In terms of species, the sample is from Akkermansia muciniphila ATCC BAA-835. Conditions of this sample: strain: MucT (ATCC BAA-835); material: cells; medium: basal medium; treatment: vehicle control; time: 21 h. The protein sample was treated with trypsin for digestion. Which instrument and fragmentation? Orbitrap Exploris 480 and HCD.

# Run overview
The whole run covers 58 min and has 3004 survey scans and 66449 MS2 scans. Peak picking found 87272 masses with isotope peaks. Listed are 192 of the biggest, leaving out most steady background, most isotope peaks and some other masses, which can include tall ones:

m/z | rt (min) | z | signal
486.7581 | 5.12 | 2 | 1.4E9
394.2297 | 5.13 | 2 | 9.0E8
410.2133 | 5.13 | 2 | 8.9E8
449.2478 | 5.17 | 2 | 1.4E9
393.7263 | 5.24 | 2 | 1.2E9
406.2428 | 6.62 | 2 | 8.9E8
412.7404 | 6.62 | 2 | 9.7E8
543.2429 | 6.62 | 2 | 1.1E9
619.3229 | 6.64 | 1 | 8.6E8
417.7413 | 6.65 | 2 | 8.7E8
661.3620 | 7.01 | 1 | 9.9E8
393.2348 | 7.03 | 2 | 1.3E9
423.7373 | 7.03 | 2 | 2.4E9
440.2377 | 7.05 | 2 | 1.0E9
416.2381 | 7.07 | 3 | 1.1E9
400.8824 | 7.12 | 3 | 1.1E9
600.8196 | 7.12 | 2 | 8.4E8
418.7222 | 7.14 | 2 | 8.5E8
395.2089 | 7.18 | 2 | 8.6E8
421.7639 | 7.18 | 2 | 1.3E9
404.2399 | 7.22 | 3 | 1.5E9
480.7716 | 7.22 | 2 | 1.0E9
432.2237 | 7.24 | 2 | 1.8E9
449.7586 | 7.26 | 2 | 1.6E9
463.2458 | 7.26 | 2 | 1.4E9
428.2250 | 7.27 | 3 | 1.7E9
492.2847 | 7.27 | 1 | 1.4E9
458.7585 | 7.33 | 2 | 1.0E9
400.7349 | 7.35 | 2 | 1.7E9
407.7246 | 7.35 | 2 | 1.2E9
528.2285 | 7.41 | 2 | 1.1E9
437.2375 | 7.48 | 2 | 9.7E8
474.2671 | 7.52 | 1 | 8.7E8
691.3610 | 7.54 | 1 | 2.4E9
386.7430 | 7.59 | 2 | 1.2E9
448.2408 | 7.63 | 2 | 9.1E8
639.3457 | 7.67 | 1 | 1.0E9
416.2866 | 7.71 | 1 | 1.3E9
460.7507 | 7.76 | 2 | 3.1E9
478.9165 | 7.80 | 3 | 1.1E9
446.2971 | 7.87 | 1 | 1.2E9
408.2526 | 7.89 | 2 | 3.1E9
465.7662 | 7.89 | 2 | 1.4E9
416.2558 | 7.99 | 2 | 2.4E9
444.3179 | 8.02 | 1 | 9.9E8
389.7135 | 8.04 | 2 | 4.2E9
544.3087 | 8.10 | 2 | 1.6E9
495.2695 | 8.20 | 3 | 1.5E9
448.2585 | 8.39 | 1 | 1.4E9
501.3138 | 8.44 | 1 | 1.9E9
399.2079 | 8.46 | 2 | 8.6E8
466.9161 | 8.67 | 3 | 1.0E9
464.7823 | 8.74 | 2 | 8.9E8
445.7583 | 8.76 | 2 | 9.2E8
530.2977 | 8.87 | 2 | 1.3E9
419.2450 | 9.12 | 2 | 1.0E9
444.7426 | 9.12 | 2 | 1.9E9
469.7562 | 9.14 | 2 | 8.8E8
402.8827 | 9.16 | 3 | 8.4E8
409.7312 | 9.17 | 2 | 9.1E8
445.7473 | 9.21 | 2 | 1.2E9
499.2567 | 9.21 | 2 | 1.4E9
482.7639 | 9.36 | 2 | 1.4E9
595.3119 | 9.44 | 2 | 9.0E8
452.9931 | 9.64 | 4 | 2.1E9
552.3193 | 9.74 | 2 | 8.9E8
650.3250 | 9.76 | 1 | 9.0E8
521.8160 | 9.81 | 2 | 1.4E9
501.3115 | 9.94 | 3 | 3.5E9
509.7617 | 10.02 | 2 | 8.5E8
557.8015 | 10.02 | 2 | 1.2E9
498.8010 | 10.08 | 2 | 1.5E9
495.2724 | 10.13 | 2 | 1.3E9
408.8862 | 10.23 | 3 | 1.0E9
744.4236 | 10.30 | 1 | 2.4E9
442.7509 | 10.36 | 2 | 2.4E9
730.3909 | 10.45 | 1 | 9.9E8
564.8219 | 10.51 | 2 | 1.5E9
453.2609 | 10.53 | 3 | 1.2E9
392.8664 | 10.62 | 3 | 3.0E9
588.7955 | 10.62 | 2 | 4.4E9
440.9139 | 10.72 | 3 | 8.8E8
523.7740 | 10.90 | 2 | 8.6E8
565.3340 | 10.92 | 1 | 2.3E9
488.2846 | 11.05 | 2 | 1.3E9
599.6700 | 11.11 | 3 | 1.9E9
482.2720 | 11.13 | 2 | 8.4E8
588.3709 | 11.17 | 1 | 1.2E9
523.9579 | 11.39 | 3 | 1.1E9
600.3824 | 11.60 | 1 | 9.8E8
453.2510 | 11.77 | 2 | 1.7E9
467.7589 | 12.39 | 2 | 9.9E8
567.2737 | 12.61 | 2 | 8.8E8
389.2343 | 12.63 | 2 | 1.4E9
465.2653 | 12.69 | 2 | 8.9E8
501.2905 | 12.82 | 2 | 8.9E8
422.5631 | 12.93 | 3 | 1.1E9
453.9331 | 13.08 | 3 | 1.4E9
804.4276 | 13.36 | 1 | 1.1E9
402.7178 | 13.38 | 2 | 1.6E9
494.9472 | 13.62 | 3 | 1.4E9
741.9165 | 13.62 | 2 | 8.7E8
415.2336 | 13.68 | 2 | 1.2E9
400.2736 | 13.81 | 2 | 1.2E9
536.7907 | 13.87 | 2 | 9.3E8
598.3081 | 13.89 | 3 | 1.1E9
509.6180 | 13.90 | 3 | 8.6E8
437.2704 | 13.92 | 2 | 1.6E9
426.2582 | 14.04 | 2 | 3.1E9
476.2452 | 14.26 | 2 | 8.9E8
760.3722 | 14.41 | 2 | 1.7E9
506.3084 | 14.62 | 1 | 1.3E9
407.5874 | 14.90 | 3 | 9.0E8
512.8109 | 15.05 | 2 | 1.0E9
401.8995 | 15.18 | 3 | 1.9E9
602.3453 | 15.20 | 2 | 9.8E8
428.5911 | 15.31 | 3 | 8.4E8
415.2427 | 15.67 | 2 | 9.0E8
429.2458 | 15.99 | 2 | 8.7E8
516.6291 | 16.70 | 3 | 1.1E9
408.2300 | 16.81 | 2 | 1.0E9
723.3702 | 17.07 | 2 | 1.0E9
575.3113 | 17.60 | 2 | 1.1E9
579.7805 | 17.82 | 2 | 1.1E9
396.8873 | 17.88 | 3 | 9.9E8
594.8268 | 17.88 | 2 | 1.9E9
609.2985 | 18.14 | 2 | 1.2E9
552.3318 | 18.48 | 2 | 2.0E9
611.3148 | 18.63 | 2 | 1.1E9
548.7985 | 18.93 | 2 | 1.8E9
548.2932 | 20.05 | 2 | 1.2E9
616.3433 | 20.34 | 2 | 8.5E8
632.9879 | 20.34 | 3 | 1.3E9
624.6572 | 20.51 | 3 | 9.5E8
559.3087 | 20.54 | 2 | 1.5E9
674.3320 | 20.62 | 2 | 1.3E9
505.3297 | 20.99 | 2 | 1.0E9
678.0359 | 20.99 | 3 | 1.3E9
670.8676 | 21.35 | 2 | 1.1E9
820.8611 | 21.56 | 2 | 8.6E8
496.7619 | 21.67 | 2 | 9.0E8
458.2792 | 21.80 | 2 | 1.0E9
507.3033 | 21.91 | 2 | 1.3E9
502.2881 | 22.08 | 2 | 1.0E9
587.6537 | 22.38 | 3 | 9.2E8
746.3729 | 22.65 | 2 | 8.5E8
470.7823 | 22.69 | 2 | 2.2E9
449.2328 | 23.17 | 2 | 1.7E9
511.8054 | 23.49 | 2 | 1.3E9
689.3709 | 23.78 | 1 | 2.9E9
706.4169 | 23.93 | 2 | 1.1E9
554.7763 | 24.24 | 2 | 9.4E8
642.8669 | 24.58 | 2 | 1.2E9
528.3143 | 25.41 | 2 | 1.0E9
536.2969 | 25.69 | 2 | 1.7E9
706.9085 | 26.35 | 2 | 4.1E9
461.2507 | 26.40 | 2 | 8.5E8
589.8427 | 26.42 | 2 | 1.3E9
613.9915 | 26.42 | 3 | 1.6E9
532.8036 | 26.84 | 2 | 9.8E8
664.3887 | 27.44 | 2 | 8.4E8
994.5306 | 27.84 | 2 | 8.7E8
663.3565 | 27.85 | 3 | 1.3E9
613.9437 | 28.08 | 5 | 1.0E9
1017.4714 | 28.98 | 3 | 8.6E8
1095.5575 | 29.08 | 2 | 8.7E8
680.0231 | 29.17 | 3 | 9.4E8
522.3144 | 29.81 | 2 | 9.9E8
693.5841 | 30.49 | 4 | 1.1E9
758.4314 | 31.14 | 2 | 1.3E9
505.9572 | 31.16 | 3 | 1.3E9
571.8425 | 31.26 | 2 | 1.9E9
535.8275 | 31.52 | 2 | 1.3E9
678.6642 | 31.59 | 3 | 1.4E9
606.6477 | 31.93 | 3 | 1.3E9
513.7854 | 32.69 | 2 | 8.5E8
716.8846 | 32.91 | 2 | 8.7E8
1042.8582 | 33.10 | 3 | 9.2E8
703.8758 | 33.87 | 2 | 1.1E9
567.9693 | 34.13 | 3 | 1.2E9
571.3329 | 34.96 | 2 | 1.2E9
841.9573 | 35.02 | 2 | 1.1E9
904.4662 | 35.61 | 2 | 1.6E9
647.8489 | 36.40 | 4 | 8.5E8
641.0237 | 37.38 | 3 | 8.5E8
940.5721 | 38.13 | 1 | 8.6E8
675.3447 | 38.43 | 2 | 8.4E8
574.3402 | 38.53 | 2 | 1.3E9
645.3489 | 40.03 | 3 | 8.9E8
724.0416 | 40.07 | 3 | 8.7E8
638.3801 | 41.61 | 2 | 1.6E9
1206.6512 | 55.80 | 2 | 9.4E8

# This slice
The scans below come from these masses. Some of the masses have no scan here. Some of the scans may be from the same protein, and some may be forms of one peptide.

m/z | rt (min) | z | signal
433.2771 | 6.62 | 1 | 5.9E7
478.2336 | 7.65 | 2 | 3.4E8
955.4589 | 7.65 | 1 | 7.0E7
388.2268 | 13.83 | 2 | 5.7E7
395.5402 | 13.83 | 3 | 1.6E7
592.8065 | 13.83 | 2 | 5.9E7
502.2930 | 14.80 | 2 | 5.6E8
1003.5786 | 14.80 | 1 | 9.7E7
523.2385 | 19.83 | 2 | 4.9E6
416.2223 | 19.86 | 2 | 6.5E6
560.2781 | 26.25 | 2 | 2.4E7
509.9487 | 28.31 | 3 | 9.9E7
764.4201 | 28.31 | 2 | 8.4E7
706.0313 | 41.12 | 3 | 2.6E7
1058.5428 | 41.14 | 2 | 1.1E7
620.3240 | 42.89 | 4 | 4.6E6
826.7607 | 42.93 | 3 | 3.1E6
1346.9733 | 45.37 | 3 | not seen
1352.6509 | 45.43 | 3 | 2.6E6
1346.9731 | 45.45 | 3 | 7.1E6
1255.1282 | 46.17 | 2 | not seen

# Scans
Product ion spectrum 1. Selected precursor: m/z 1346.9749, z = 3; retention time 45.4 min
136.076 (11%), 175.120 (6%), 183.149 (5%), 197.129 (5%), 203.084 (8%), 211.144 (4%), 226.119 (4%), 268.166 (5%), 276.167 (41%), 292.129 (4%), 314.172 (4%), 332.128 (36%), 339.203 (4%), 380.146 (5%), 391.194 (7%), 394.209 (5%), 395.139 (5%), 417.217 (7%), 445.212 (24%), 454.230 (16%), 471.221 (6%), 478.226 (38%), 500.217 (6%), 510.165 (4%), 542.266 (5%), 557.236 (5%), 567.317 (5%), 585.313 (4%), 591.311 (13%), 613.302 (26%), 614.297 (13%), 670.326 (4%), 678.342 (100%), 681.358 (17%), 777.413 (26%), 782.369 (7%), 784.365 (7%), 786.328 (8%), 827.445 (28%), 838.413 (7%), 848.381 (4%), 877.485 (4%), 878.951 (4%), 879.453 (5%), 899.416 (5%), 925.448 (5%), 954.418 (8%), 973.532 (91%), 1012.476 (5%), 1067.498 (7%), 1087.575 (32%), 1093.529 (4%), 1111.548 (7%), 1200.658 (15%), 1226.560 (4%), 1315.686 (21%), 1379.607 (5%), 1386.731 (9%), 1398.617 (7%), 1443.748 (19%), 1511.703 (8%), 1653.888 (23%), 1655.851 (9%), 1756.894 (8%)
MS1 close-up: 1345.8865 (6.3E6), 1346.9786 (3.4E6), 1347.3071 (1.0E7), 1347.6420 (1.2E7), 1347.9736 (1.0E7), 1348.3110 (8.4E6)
Proposed sequence: MAELPAPQSSVDGDITTYDYQCPLGADLNPVVSISDTR
Match confidence: secure, 99%
Source protein: Uncharacterized protein (Amuc_0513, B2UNY1)
Matched peaks: 175.120 [y1], 276.167 [y2], 391.194 [y3], 478.226 [y4], 591.311 [y5], 678.342 [y6], 777.413 [y7], 973.532 [y9], 1087.575 [y10], 1200.658 [y11], 1315.686 [y12], 1386.731 [y13], 1443.748 [y14], 1653.888 [y16], 827.445 [y16++], 1756.894 [y17], 878.951 [y17++], 203.084 [b2], 332.128 [b3], 445.212 [b4], 542.266 [b5], 613.302 [b6], 838.413 [b8], 925.448 [b9], 1012.476 [b10], 1111.548 [b11], 1398.617 [b14], 1511.703 [b15], 1093.529 [b11-H2O], 417.217 [a4], 183.149 [int LP-CO], 197.129 [int PV], 211.144 [int LP], 226.119 [int PQ], 268.166 [int PLG], 292.129 [int YQ], 314.172 [int AEL], 339.203 [int PLGA], 380.146 [int TYD], 394.209 [int PAPQ], 395.139 [int YQC], 454.230 [int PLGAD], 510.165 [int DYQC], 567.317 [int PLGADL], 136.076 [imm Y], 879.453 [y17++ iso1]

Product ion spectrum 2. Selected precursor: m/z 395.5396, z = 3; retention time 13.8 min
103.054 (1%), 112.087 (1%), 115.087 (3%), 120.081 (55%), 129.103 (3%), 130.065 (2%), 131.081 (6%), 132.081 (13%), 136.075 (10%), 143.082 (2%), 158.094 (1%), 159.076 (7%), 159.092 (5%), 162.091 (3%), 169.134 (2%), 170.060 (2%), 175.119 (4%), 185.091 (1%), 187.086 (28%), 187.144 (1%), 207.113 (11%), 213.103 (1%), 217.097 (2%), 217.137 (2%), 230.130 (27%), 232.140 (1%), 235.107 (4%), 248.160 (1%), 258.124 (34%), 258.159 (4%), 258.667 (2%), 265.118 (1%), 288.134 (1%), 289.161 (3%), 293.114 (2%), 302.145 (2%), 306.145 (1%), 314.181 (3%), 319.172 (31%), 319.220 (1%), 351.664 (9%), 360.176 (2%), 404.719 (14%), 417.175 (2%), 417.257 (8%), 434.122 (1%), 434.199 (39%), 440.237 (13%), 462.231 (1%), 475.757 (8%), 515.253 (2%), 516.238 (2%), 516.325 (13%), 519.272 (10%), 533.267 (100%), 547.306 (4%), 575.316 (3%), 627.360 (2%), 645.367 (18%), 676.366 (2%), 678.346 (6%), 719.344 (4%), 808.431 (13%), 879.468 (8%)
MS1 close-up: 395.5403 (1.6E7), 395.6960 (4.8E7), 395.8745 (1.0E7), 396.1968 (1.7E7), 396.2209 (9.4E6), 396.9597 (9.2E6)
Proposed sequence: FSAAYEVKNR
Match confidence: secure, 99%
Source protein: Uncharacterized protein (Amuc_0513, B2UNY1)
Matched peaks: 175.119 [y1], 289.161 [y2], 417.257 [y3], 516.325 [y4], 258.667 [y4++], 645.367 [y5], 808.431 [y6], 404.719 [y6++], 879.468 [y7], 440.237 [y7++], 475.757 [y8++], 519.272 [y9++], 235.107 [b2], 306.145 [b3], 158.094 [y1-NH3], 627.360 [y5-H2O], 314.181 [y5-H2O++], 217.097 [b2-H2O], 288.134 [b3-H2O], 207.113 [a2], 112.087 [imm R-NH3], 120.081 [imm F], 136.075 [imm Y]
Likely also present: AWVDSGR/2 at m/z 395.70, with 232.140 [y2], 258.124 [b2], 319.172 [y3], 434.199 [y4], 533.267 [y5], 719.344 [y6]

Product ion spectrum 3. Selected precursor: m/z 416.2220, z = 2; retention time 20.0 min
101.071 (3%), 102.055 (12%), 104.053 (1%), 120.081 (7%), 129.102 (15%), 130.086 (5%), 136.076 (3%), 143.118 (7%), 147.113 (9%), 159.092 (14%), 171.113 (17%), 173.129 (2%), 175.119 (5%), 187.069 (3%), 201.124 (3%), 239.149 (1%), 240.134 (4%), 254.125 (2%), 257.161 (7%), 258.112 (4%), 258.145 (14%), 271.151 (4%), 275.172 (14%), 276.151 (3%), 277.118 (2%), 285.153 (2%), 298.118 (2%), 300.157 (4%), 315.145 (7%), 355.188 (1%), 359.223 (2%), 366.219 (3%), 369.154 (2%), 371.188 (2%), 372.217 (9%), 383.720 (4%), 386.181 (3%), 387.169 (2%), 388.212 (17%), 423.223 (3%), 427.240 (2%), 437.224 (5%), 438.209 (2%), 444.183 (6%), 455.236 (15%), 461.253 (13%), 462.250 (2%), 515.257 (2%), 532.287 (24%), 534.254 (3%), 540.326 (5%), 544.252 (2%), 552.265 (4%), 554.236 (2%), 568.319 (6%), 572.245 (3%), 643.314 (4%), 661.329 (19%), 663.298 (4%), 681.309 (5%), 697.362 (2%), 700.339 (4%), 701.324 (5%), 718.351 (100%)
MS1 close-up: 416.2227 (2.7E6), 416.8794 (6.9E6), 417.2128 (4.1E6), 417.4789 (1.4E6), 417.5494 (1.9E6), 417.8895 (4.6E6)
Proposed sequence: LGEAWQK
Match confidence: secure, 99%
Source protein: Uncharacterized protein (Amuc_0513, B2UNY1)
Matched peaks: 147.113 [y1], 275.172 [y2], 461.253 [y3], 532.287 [y4], 661.329 [y5], 718.351 [y6], 171.113 [b2], 300.157 [b3], 371.188 [b4], 129.102 [y1-H2O], 130.086 [y1-NH3], 257.161 [y2-H2O], 258.145 [y2-NH3], 515.257 [y4-NH3], 643.314 [y5-H2O], 700.339 [y6-H2O], 701.324 [y6-NH3], 143.118 [a2], 187.069 [int GE], 315.145 [int WQ], 369.154 [int EAW-H2O], 386.181 [int AWQ], 387.169 [int EAW], 101.071 [imm Q], 102.055 [imm E], 159.092 [imm W]

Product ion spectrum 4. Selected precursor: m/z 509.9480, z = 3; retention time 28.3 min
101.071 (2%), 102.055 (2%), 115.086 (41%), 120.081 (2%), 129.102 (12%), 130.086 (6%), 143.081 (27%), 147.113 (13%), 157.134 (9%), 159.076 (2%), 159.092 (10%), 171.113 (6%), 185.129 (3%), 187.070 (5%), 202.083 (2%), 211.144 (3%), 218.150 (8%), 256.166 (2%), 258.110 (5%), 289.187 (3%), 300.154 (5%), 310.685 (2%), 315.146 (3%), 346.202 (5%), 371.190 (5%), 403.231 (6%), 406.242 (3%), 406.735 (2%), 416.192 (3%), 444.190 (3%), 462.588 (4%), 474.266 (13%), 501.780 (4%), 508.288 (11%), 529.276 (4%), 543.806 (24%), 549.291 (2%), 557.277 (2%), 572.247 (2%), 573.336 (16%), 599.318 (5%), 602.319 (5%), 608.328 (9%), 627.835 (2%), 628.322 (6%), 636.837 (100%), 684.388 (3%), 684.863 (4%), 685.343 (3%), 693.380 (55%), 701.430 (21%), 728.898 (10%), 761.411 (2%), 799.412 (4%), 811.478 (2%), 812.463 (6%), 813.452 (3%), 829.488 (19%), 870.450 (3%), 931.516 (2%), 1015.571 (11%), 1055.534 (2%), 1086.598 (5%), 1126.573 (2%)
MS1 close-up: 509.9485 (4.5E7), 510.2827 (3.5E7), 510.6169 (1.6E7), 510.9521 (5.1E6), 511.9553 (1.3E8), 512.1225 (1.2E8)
Proposed sequence: AALGEAWQKVANAAK
Match confidence: secure, 99%
Source protein: Uncharacterized protein (Amuc_0513, B2UNY1)
Matched peaks: 147.113 [y1], 218.150 [y2], 289.187 [y3], 403.231 [y4], 474.266 [y5], 573.336 [y6], 701.430 [y7], 829.488 [y8], 1015.571 [y9], 508.288 [y9++], 1086.598 [y10], 543.806 [y10++], 608.328 [y11++], 636.837 [y12++], 693.380 [y13++], 462.588 [y13+++], 728.898 [y14++], 143.081 [b2], 256.166 [b3], 129.102 [y1-H2O], 130.086 [y1-NH3], 812.463 [y8-NH3], 406.735 [y8-NH3++], 599.318 [y11-H2O++], 627.835 [y12-H2O++], 628.322 [y12-NH3++], 684.863 [y13-NH3++], 115.086 [a2], 157.134 [int AL-CO], 159.076 [int GE-CO], 171.113 [int LG], 185.129 [int AL], 187.070 [int GE], 258.110 [int GEA], 300.154 [int LGE], 315.146 [int WQ], 371.190 [int ALGE], 444.190 [int GEAW], 101.071 [imm Q], 102.055 [imm E], 159.092 [imm W]

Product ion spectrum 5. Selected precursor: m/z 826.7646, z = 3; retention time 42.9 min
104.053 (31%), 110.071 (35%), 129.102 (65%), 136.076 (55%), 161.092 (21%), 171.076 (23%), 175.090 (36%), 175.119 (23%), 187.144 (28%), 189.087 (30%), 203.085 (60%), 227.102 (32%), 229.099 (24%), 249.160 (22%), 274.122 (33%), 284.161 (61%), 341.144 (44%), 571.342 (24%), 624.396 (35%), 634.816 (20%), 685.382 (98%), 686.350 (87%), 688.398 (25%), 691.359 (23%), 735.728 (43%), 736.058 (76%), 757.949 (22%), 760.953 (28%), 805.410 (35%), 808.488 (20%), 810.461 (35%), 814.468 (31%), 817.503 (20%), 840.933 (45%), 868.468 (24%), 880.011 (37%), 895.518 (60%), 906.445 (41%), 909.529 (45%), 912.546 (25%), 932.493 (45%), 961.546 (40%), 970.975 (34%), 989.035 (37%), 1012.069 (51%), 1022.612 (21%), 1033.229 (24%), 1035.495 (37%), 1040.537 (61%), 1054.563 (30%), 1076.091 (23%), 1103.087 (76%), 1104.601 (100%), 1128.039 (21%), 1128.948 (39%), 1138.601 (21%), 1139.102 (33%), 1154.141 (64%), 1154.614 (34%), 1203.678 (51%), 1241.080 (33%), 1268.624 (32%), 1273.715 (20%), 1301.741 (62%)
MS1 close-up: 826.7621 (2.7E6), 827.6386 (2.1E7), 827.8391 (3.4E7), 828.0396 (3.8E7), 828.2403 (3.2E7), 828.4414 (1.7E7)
Proposed sequence: MAAPMIQMARPTIEELWKAYK
Match confidence: probable, 90%
Source protein: Uncharacterized protein (Amuc_0513, B2UNY1)
Matched peaks: 868.468 [y14++], 932.493 [y15++], 989.035 [y16++], 1054.563 [y17++], 1103.087 [y18++], 735.728 [y18+++], 1138.601 [y19++], 203.085 [b2], 274.122 [b3], 129.102 [y1-H2O], 1040.537 [b18-H2O++], 175.090 [a2], 104.053 [imm M], 136.076 [imm Y], 736.058 [y18+++ iso1], 1139.102 [y19++ iso1]
Likely also present: STLYDGLTGEPFHNPVVVGQTYMLKLNHLVADKIHAR/5 at m/z 827.64, with 175.119 [y1], 189.087 [b2], 624.396 [y5], 810.461 [y7], 909.529 [y8], 1022.612 [y9], 1273.715 [y11]

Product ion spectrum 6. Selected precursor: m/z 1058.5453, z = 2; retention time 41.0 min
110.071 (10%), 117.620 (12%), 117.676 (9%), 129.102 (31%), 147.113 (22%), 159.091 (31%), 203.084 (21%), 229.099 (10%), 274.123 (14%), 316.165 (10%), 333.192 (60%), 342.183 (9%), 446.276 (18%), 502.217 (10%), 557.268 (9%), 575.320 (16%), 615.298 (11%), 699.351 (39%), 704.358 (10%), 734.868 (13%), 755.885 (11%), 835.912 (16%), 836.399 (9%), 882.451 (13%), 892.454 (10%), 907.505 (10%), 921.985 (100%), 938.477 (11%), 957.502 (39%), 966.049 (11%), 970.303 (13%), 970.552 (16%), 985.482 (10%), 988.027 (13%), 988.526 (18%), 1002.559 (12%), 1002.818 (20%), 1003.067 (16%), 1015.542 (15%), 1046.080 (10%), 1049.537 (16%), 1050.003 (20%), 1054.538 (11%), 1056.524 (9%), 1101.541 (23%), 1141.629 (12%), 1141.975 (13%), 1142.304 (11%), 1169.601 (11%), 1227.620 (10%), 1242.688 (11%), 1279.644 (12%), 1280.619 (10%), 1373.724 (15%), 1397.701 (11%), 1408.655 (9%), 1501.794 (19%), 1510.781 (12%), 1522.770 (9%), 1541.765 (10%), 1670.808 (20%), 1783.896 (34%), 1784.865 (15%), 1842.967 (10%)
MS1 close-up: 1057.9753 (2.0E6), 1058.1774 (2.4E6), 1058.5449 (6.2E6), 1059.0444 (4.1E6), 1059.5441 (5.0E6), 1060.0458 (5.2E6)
Against scan 5, this peptide measures about 362.20 Da lighter. Recurring here: scan 5's b2 and b3. Shifted by that mass, divided by the ion's charge: scan 5's y18++ to 921.985 (y15++ here), y19++ to 957.502 (y16++ here).
Proposed sequence: MAAPMIQMARPTIEELWK
Match confidence: secure, 99%
Source protein: Uncharacterized protein (Amuc_0513, B2UNY1)
Matched peaks: 147.113 [y1], 333.192 [y2], 446.276 [y3], 575.320 [y4], 704.358 [y5], 1015.542 [y8], 1242.688 [y10], 1373.724 [y11], 1501.794 [y12], 1842.967 [y15], 921.985 [y15++], 957.502 [y16++], 203.084 [b2], 274.123 [b3], 502.217 [b5], 615.298 [b6], 1101.541 [b10], 1541.765 [b14], 1670.808 [b15], 835.912 [b15++], 1783.896 [b16], 892.454 [b16++], 985.482 [b17++], 129.102 [y1-H2O], 316.165 [y2-NH3], 1049.537 [prec-H2O++], 229.099 [int PM], 342.183 [int PMI], 159.091 [imm W]

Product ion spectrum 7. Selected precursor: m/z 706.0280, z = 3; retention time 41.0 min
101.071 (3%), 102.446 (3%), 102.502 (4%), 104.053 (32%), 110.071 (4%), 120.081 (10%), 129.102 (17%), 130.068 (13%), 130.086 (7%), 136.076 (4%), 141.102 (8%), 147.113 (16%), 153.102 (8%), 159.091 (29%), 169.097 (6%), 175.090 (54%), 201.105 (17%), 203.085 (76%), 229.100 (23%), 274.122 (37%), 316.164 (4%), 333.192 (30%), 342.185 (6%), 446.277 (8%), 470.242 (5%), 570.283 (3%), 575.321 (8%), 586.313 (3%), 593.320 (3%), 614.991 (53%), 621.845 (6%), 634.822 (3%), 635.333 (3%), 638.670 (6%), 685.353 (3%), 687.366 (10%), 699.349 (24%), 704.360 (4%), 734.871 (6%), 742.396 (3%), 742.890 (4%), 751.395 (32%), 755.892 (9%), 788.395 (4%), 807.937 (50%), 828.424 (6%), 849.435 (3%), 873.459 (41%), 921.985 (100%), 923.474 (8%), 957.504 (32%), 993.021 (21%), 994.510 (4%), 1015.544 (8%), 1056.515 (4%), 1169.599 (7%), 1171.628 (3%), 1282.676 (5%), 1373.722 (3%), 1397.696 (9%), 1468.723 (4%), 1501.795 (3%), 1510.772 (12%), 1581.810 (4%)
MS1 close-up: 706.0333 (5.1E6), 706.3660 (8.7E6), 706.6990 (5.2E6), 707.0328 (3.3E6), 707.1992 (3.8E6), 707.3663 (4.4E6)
Same neutral mass as scan 6, at another charge and at about the same time. Shared peaks include scan 6's y3, y4, y5, y8, y11, y12, y15++ and y16++.
Proposed sequence: MAAPMIQMARPTIEELWK
Match confidence: secure, 99%
Source protein: Uncharacterized protein (Amuc_0513, B2UNY1)
Matched peaks: 147.113 [y1], 333.192 [y2], 446.277 [y3], 575.321 [y4], 704.360 [y5], 1015.544 [y8], 621.845 [y10++], 1373.722 [y11], 687.366 [y11++], 1501.795 [y12], 751.395 [y12++], 807.937 [y13++], 873.459 [y14++], 921.985 [y15++], 614.991 [y15+++], 957.504 [y16++], 638.670 [y16+++], 993.021 [y17++], 203.085 [b2], 274.122 [b3], 129.102 [y1-H2O], 130.086 [y1-NH3], 316.164 [y2-NH3], 742.396 [y12-H2O++], 175.090 [a2], 141.102 [int AP-CO], 169.097 [int AP], 201.105 [int PM-CO], 229.100 [int PM], 342.185 [int PMI], 470.242 [int PMIQ], 101.071 [imm Q], 104.053 [imm M], 159.091 [imm W]

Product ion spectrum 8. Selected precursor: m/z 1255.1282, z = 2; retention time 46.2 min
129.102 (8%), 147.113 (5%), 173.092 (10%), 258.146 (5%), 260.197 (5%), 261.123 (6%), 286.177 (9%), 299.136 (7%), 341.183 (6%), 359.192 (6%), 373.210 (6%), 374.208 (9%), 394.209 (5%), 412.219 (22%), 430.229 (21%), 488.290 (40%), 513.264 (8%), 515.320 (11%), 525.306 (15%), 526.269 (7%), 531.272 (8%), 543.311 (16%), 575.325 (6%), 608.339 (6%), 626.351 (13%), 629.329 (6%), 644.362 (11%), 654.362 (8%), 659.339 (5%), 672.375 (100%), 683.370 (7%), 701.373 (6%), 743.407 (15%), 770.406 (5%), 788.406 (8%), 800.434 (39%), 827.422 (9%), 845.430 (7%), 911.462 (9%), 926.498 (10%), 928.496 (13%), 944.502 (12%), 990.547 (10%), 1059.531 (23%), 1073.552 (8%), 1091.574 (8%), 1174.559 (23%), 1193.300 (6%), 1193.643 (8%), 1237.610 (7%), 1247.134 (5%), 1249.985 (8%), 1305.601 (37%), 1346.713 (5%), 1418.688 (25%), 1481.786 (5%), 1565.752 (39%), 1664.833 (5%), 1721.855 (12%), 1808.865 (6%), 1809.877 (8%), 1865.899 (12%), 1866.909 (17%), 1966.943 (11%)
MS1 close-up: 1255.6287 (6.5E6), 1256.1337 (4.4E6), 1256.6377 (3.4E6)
Proposed sequence: TALSGLTGSGVFIMDMQGAPSPMLK
Match confidence: secure, 99%
Source protein: Uncharacterized protein (Amuc_0513, B2UNY1)
Matched peaks: 147.113 [y1], 260.197 [y2], 488.290 [y4], 575.325 [y5], 672.375 [y6], 743.407 [y7], 800.434 [y8], 928.496 [y9], 1059.531 [y10], 1174.559 [y11], 1305.601 [y12], 1418.688 [y13], 1565.752 [y14], 1664.833 [y15], 1721.855 [y16], 1808.865 [y17], 1865.899 [y18], 1966.943 [y19], 173.092 [b2], 286.177 [b3], 373.210 [b4], 430.229 [b5], 543.311 [b6], 644.362 [b7], 788.406 [b9], 845.430 [b10], 944.502 [b11], 1091.574 [b12], 129.102 [y1-H2O], 374.208 [y3-NH3], 654.362 [y6-H2O], 911.462 [y9-NH3], 412.219 [b5-H2O], 525.306 [b6-H2O], 626.351 [b7-H2O], 683.370 [b8-H2O], 770.406 [b9-H2O], 827.422 [b10-H2O], 926.498 [b11-H2O], 1073.552 [b12-H2O], 515.320 [a6], 258.146 [int LSG], 359.192 [int SGLT], 526.269 [int PSPML], 1809.877 [y17 iso1], 1866.909 [y18 iso1]

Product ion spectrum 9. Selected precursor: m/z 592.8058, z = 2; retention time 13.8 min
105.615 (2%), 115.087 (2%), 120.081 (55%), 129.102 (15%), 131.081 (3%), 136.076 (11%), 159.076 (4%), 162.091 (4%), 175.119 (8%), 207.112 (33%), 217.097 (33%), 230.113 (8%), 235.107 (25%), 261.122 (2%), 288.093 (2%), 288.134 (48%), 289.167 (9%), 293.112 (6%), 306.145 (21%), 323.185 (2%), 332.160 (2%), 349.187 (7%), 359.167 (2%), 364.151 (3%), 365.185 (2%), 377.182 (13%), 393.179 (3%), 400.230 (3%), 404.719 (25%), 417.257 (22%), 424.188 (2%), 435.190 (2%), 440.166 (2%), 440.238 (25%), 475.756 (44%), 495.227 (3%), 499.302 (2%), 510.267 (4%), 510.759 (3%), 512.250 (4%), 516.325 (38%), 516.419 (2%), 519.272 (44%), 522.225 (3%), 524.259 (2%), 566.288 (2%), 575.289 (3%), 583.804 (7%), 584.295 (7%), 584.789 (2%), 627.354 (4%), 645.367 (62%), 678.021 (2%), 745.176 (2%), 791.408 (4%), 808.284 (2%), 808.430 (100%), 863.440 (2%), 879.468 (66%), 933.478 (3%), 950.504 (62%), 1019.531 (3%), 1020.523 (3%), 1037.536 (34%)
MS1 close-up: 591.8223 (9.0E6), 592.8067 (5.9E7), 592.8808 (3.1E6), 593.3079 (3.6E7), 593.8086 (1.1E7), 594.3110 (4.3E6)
Same neutral mass as scan 2, in a different charge state and at about the same time. Recurring here: scan 2's y4, y5, y6, y6++, y7, y7++, y8++ and y9++.
Proposed sequence: FSAAYEVKNR
Match confidence: secure, 99%
Source protein: Uncharacterized protein (Amuc_0513, B2UNY1)
Matched peaks: 175.119 [y1], 417.257 [y3], 516.325 [y4], 645.367 [y5], 323.185 [y5++], 808.430 [y6], 404.719 [y6++], 879.468 [y7], 440.238 [y7++], 950.504 [y8], 475.756 [y8++], 1037.536 [y9], 519.272 [y9++], 235.107 [b2], 306.145 [b3], 377.182 [b4], 400.230 [y3-NH3], 499.302 [y4-NH3], 627.354 [y5-H2O], 791.408 [y6-NH3], 933.478 [y8-NH3], 1019.531 [y9-H2O], 510.267 [y9-H2O++], 510.759 [y9-NH3++], 217.097 [b2-H2O], 288.134 [b3-H2O], 207.112 [a2], 349.187 [a4], 583.804 [prec-H2O++], 584.295 [prec-NH3++], 131.081 [int SA-CO], 159.076 [int SA], 230.113 [int SAA], 293.112 [int YE], 364.151 [int AYE], 393.179 [int SAAY], 435.190 [int AAYE], 120.081 [imm F], 136.076 [imm Y]

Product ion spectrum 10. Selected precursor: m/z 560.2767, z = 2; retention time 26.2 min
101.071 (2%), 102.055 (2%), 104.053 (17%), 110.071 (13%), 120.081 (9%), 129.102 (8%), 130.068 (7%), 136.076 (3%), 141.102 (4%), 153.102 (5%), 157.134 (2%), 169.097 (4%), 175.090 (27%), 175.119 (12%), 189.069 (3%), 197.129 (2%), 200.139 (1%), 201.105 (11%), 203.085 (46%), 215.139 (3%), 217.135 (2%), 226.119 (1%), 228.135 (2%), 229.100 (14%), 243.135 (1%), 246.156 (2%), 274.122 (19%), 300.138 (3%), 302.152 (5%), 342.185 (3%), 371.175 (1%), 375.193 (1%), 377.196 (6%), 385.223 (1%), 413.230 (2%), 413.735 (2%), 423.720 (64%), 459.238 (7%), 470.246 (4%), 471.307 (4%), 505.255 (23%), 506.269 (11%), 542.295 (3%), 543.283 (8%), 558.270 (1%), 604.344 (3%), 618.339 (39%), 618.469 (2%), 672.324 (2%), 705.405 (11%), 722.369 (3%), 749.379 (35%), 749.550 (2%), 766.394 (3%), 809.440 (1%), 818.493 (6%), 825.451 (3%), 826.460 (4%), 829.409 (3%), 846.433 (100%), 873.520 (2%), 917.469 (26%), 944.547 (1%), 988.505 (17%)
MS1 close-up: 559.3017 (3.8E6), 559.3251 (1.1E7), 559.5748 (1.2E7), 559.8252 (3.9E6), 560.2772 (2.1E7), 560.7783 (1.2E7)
Against scan 7, this peptide measures about 996.52 Da lighter. Recurring here: that scan's b2 and b3. Shifted by that mass, divided by the ion's charge: scan 7's y11 to 377.196 (y3 here), y14++ to 375.193 (y6++ here), y15++ to 423.720 (y7++ here), y16++ to 459.238 (y8++ here).
Proposed sequence: MAAPMIQMAR
Match confidence: secure, 99%
Source protein: Uncharacterized protein (Amuc_0513, B2UNY1)
Matched peaks: 175.119 [y1], 246.156 [y2], 377.196 [y3], 505.255 [y4], 618.339 [y5], 749.379 [y6], 375.193 [y6++], 846.433 [y7], 423.720 [y7++], 917.469 [y8], 459.238 [y8++], 988.505 [y9], 203.085 [b2], 274.122 [b3], 371.175 [b4], 829.409 [y7-NH3], 175.090 [a2], 141.102 [int AP-CO], 169.097 [int AP], 201.105 [int PM-CO], 229.100 [int PM], 300.138 [int APM], 342.185 [int PMI], 470.246 [int PMIQ], 672.324 [int PMIQMA], 101.071 [imm Q], 104.053 [imm M]

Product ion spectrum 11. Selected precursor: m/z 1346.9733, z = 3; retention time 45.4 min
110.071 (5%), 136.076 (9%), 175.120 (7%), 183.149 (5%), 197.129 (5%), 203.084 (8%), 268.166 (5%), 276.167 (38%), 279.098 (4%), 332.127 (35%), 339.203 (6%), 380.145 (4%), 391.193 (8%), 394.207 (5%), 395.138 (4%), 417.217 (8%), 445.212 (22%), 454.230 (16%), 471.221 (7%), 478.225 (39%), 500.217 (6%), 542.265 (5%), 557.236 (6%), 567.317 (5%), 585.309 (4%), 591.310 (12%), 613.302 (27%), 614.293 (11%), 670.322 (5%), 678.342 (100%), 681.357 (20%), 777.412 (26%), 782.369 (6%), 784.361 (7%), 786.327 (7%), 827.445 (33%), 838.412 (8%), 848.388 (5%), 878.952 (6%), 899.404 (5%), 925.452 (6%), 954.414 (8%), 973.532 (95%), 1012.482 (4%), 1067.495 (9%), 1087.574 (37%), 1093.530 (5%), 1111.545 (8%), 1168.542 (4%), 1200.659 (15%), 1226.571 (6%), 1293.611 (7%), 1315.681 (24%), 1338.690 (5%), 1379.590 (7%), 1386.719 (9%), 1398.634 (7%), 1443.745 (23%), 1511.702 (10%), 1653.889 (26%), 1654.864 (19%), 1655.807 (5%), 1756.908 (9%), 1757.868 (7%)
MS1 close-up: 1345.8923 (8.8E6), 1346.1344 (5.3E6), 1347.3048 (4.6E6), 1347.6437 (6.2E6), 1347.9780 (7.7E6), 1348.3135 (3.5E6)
Same precursor as scan 1 and at about the same time. The peaks in common include scan 1's y11, y12, y13, y14, y16, y16++, y17 and y17++.
Proposed sequence: MAELPAPQSSVDGDITTYDYQCPLGADLNPVVSISDTR
Match confidence: secure, 99%
Source protein: Uncharacterized protein (Amuc_0513, B2UNY1)
Matched peaks: 175.120 [y1], 276.167 [y2], 391.193 [y3], 478.225 [y4], 591.310 [y5], 678.342 [y6], 777.412 [y7], 973.532 [y9], 1087.574 [y10], 1200.659 [y11], 1315.681 [y12], 1386.719 [y13], 1443.745 [y14], 1653.889 [y16], 827.445 [y16++], 1756.908 [y17], 878.952 [y17++], 203.084 [b2], 332.127 [b3], 445.212 [b4], 542.265 [b5], 613.302 [b6], 838.412 [b8], 925.452 [b9], 1012.482 [b10], 1111.545 [b11], 1226.571 [b12], 1398.634 [b14], 1511.702 [b15], 1093.530 [b11-H2O], 417.217 [a4], 585.309 [a6], 197.129 [int PV], 268.166 [int PLG], 279.098 [int YD], 339.203 [int PLGA], 380.145 [int TYD], 394.207 [int PAPQ], 395.138 [int YQC], 454.230 [int PLGAD], 567.317 [int PLGADL], 136.076 [imm Y]

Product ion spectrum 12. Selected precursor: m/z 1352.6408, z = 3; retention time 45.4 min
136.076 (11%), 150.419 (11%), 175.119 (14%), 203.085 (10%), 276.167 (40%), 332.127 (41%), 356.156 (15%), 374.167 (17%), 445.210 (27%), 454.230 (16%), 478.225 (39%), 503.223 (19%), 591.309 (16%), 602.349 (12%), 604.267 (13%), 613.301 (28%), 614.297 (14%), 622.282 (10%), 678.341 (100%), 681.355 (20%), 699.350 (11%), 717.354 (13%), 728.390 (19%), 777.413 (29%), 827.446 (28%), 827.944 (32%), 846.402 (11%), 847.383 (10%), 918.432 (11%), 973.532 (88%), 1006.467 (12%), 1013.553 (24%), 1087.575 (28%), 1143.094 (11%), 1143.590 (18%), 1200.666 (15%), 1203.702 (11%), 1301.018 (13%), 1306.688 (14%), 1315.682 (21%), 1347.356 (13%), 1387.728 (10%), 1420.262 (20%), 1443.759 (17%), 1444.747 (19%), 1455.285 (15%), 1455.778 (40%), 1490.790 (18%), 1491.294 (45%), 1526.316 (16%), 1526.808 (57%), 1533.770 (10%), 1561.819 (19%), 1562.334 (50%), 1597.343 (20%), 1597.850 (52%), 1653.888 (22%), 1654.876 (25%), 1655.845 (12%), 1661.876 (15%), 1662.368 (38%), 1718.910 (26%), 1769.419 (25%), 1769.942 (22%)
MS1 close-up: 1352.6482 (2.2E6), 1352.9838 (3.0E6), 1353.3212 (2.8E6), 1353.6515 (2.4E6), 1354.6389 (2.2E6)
Proposed sequence: MAELPAP[Oxidation]QSSVDGDITTYDYQCPLGADLNPVVSISDTR picked at isotope +1
Match confidence: probable, 85%
Source protein: Uncharacterized protein (Amuc_0513, B2UNY1)
Matched peaks: 175.119 [y1], 276.167 [y2], 478.225 [y4], 591.309 [y5], 678.341 [y6], 777.413 [y7], 973.532 [y9], 1087.575 [y10], 1200.666 [y11], 1315.682 [y12], 1443.759 [y14], 1653.888 [y16], 827.446 [y16++], 203.085 [b2], 332.127 [b3], 445.210 [b4], 613.301 [b6], 374.167 [y3-NH3], 454.230 [int PLGAD], 136.076 [imm Y], 827.944 [y16++ iso1]

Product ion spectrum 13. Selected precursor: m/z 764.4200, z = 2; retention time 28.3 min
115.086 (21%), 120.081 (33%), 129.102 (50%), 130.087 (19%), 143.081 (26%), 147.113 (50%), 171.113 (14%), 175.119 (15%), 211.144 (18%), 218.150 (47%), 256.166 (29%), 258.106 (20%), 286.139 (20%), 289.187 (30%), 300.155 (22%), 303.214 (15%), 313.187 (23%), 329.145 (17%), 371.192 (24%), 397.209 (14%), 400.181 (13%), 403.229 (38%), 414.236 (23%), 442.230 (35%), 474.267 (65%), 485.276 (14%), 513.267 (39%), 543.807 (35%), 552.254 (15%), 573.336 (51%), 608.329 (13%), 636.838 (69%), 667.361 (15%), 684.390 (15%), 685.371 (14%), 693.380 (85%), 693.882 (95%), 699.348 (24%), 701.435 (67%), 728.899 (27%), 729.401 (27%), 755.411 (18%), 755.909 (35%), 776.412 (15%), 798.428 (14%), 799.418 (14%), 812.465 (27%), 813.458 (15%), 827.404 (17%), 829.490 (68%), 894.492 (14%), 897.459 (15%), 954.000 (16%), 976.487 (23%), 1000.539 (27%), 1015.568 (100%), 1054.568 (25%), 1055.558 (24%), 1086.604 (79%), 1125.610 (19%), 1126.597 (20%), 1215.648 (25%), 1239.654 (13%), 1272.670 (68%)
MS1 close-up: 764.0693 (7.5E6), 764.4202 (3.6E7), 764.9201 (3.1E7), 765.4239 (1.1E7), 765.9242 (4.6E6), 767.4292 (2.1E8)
The same neutral mass as scan 4, at another charge and at about the same time. The peaks in common include that scan's y8, y9, y10, y10++, y11++, y12++, y13++ and y14++.
Proposed sequence: AALGEAWQKVANAAK
Match confidence: secure, 99%
Source protein: Uncharacterized protein (Amuc_0513, B2UNY1)
Matched peaks: 147.113 [y1], 218.150 [y2], 289.187 [y3], 403.229 [y4], 474.267 [y5], 573.336 [y6], 701.435 [y7], 829.490 [y8], 1015.568 [y9], 1086.604 [y10], 543.807 [y10++], 1215.648 [y11], 608.329 [y11++], 1272.670 [y12], 636.838 [y12++], 693.380 [y13++], 728.899 [y14++], 143.081 [b2], 256.166 [b3], 313.187 [b4], 442.230 [b5], 513.267 [b6], 699.348 [b7], 827.404 [b8], 1054.568 [b10], 1125.610 [b11], 1239.654 [b12], 129.102 [y1-H2O], 130.087 [y1-NH3], 812.465 [y8-NH3], 115.086 [a2], 414.236 [a5], 755.411 [prec-H2O++], 755.909 [prec-NH3++], 171.113 [int LG], 258.106 [int GEA], 300.155 [int LGE], 371.192 [int ALGE], 693.882 [y13++ iso1], 729.401 [y14++ iso1]

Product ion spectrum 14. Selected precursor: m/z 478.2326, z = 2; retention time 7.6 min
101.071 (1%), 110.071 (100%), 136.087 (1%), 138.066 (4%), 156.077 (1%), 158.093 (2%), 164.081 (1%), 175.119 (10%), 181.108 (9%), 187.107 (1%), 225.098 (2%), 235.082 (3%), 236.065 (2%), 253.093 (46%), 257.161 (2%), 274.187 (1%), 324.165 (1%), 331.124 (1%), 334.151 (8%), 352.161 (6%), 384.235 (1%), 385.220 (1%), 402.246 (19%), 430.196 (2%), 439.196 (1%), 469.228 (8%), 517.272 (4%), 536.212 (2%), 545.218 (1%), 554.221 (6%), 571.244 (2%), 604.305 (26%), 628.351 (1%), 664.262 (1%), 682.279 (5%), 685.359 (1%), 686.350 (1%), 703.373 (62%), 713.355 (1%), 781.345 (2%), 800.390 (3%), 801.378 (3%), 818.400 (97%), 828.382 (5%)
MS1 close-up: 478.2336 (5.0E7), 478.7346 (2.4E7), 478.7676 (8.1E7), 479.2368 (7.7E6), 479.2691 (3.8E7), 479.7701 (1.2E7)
Proposed sequence: HDVSDQVR
Match confidence: secure, 99%
Source protein: Uncharacterized protein (Amuc_0513, B2UNY1)
Matched peaks: 175.119 [y1], 274.187 [y2], 402.246 [y3], 517.272 [y4], 604.305 [y5], 703.373 [y6], 818.400 [y7], 253.093 [b2], 352.161 [b3], 439.196 [b4], 554.221 [b5], 682.279 [b6], 781.345 [b7], 158.093 [y1-NH3], 257.161 [y2-NH3], 384.235 [y3-H2O], 385.220 [y3-NH3], 685.359 [y6-H2O], 686.350 [y6-NH3], 800.390 [y7-H2O], 801.378 [y7-NH3], 235.082 [b2-H2O], 334.151 [b3-H2O], 536.212 [b5-H2O], 664.262 [b6-H2O], 225.098 [a2], 324.165 [a3], 469.228 [prec-H2O++], 187.107 [int VS], 331.124 [int SDQ], 430.196 [int VSDQ], 101.071 [imm Q], 110.071 [imm H]

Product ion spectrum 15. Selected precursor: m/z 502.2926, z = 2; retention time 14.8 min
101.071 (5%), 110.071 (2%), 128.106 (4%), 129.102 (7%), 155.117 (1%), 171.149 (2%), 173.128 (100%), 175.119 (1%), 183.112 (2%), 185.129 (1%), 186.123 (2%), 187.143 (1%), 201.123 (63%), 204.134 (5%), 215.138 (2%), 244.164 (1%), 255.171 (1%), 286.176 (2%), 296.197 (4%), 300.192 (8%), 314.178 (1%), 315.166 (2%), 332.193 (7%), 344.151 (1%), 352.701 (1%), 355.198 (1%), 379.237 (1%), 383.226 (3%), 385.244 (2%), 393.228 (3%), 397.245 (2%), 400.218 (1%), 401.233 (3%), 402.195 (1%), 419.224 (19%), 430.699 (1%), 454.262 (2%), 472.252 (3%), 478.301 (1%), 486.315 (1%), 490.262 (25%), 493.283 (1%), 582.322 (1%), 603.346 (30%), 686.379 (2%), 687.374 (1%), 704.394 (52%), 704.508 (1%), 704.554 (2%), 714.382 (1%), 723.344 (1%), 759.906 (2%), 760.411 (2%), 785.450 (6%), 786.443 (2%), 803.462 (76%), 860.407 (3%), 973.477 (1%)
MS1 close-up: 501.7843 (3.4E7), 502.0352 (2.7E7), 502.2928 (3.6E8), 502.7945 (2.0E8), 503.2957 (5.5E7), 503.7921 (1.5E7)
Proposed sequence: TVVTLASQGK
Match confidence: secure, 99%
Source protein: Uncharacterized protein (Amuc_0513, B2UNY1)
Matched peaks: 204.134 [y2], 332.193 [y3], 419.224 [y4], 490.262 [y5], 603.346 [y6], 704.394 [y7], 352.701 [y7++], 803.462 [y8], 201.123 [b2], 300.192 [b3], 129.102 [y1-H2O], 186.123 [y2-H2O], 315.166 [y3-NH3], 402.195 [y4-NH3], 472.252 [y5-H2O], 686.379 [y7-H2O], 785.450 [y8-H2O], 786.443 [y8-NH3], 393.228 [y8-H2O++], 183.112 [b2-H2O], 383.226 [b4-H2O], 173.128 [a2], 493.283 [prec-H2O++], 185.129 [int LA], 187.143 [int TL-CO], 215.138 [int TL], 286.176 [int TLA], 385.244 [int VTLA], 400.218 [int LASQ], 101.071 [imm Q]

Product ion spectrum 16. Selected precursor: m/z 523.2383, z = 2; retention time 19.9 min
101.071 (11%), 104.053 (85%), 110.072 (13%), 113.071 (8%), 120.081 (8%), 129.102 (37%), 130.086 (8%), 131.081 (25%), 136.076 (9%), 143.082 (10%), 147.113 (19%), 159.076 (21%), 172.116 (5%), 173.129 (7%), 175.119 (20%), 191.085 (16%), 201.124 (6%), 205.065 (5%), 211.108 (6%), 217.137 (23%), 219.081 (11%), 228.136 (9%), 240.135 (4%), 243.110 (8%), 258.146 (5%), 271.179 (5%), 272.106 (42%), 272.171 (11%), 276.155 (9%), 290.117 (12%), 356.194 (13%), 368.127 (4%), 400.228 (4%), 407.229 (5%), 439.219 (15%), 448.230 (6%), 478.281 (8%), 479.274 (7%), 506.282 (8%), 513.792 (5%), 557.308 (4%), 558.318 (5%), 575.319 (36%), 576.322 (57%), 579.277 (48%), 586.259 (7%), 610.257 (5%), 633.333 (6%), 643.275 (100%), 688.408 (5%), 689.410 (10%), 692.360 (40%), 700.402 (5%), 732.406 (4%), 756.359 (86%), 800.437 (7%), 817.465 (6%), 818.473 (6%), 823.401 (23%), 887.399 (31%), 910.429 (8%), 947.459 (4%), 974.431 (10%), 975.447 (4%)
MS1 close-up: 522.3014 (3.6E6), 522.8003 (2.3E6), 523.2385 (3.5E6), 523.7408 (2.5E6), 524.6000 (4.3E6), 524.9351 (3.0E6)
Proposed sequence: ASMLGM[Oxidation]YEK
Match confidence: secure, 99%
Source protein: Uncharacterized protein (Amuc_0513, B2UNY1)
Matched peaks: 147.113 [y1], 276.155 [y2], 439.219 [y3], 586.259 [y4], 643.275 [y5], 756.359 [y6], 887.399 [y7], 974.431 [y8], 159.076 [b2], 290.117 [b3], 129.102 [y1-H2O], 130.086 [y1-NH3], 258.146 [y2-H2O], 579.277 [y5-CH4SO], 692.360 [y6-CH4SO], 823.401 [y7-CH4SO], 910.429 [y8-CH4SO], 272.106 [b3-H2O], 131.081 [a2], 191.085 [int SM-CO], 205.065 [int GM[Oxidation]], 219.081 [int SM], 368.127 [int GM[Oxidation]Y], 104.053 [imm M], 136.076 [imm Y]

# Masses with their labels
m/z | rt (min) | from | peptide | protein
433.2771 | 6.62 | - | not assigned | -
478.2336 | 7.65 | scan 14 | HDVSDQVR | Uncharacterized protein (B2UNY1)
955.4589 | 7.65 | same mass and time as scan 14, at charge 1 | HDVSDQVR | Uncharacterized protein (B2UNY1)
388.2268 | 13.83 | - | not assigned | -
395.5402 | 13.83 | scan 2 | FSAAYEVKNR | Uncharacterized protein (B2UNY1)
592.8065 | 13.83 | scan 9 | FSAAYEVKNR | Uncharacterized protein (B2UNY1)
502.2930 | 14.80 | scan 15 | TVVTLASQGK | Uncharacterized protein (B2UNY1)
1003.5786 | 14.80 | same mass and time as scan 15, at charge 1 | TVVTLASQGK | Uncharacterized protein (B2UNY1)
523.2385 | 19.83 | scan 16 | ASMLGM[Oxidation]YEK | Uncharacterized protein (B2UNY1)
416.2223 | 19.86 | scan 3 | LGEAWQK | Uncharacterized protein (B2UNY1)
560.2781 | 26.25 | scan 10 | MAAPMIQMAR | Uncharacterized protein (B2UNY1)
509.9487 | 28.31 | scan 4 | AALGEAWQKVANAAK | Uncharacterized protein (B2UNY1)
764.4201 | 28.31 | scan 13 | AALGEAWQKVANAAK | Uncharacterized protein (B2UNY1)
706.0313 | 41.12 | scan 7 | MAAPMIQMARPTIEELWK | Uncharacterized protein (B2UNY1)
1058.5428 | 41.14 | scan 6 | MAAPMIQMARPTIEELWK | Uncharacterized protein (B2UNY1)
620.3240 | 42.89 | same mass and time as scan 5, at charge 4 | MAAPMIQMARPTIEELWKAYK | Uncharacterized protein (B2UNY1)
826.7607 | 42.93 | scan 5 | MAAPMIQMARPTIEELWKAYK | Uncharacterized protein (B2UNY1)
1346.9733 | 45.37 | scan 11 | MAELPAPQSSVDGDITTYDYQCPLGADLNPVVSISDTR | Uncharacterized protein (B2UNY1)
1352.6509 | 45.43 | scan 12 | MAELPAP[Oxidation]QSSVDGDITTYDYQCPLGADLNPVVSISDTR picked at isotope +1 | Uncharacterized protein (B2UNY1)
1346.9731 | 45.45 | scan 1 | MAELPAPQSSVDGDITTYDYQCPLGADLNPVVSISDTR | Uncharacterized protein (B2UNY1)
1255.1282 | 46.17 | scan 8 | TALSGLTGSGVFIMDMQGAPSPMLK | Uncharacterized protein (B2UNY1)

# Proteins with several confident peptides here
- Scans 1, 2, 3, 4, 5, 6, 7, 8, 9, 10, 11, 12, 13, 14, 15 and 16: 11 peptides of Uncharacterized protein (Amuc_0513, B2UNY1). These scans cover residues 416-424, 511-564 and 571-643 of its 733 residues.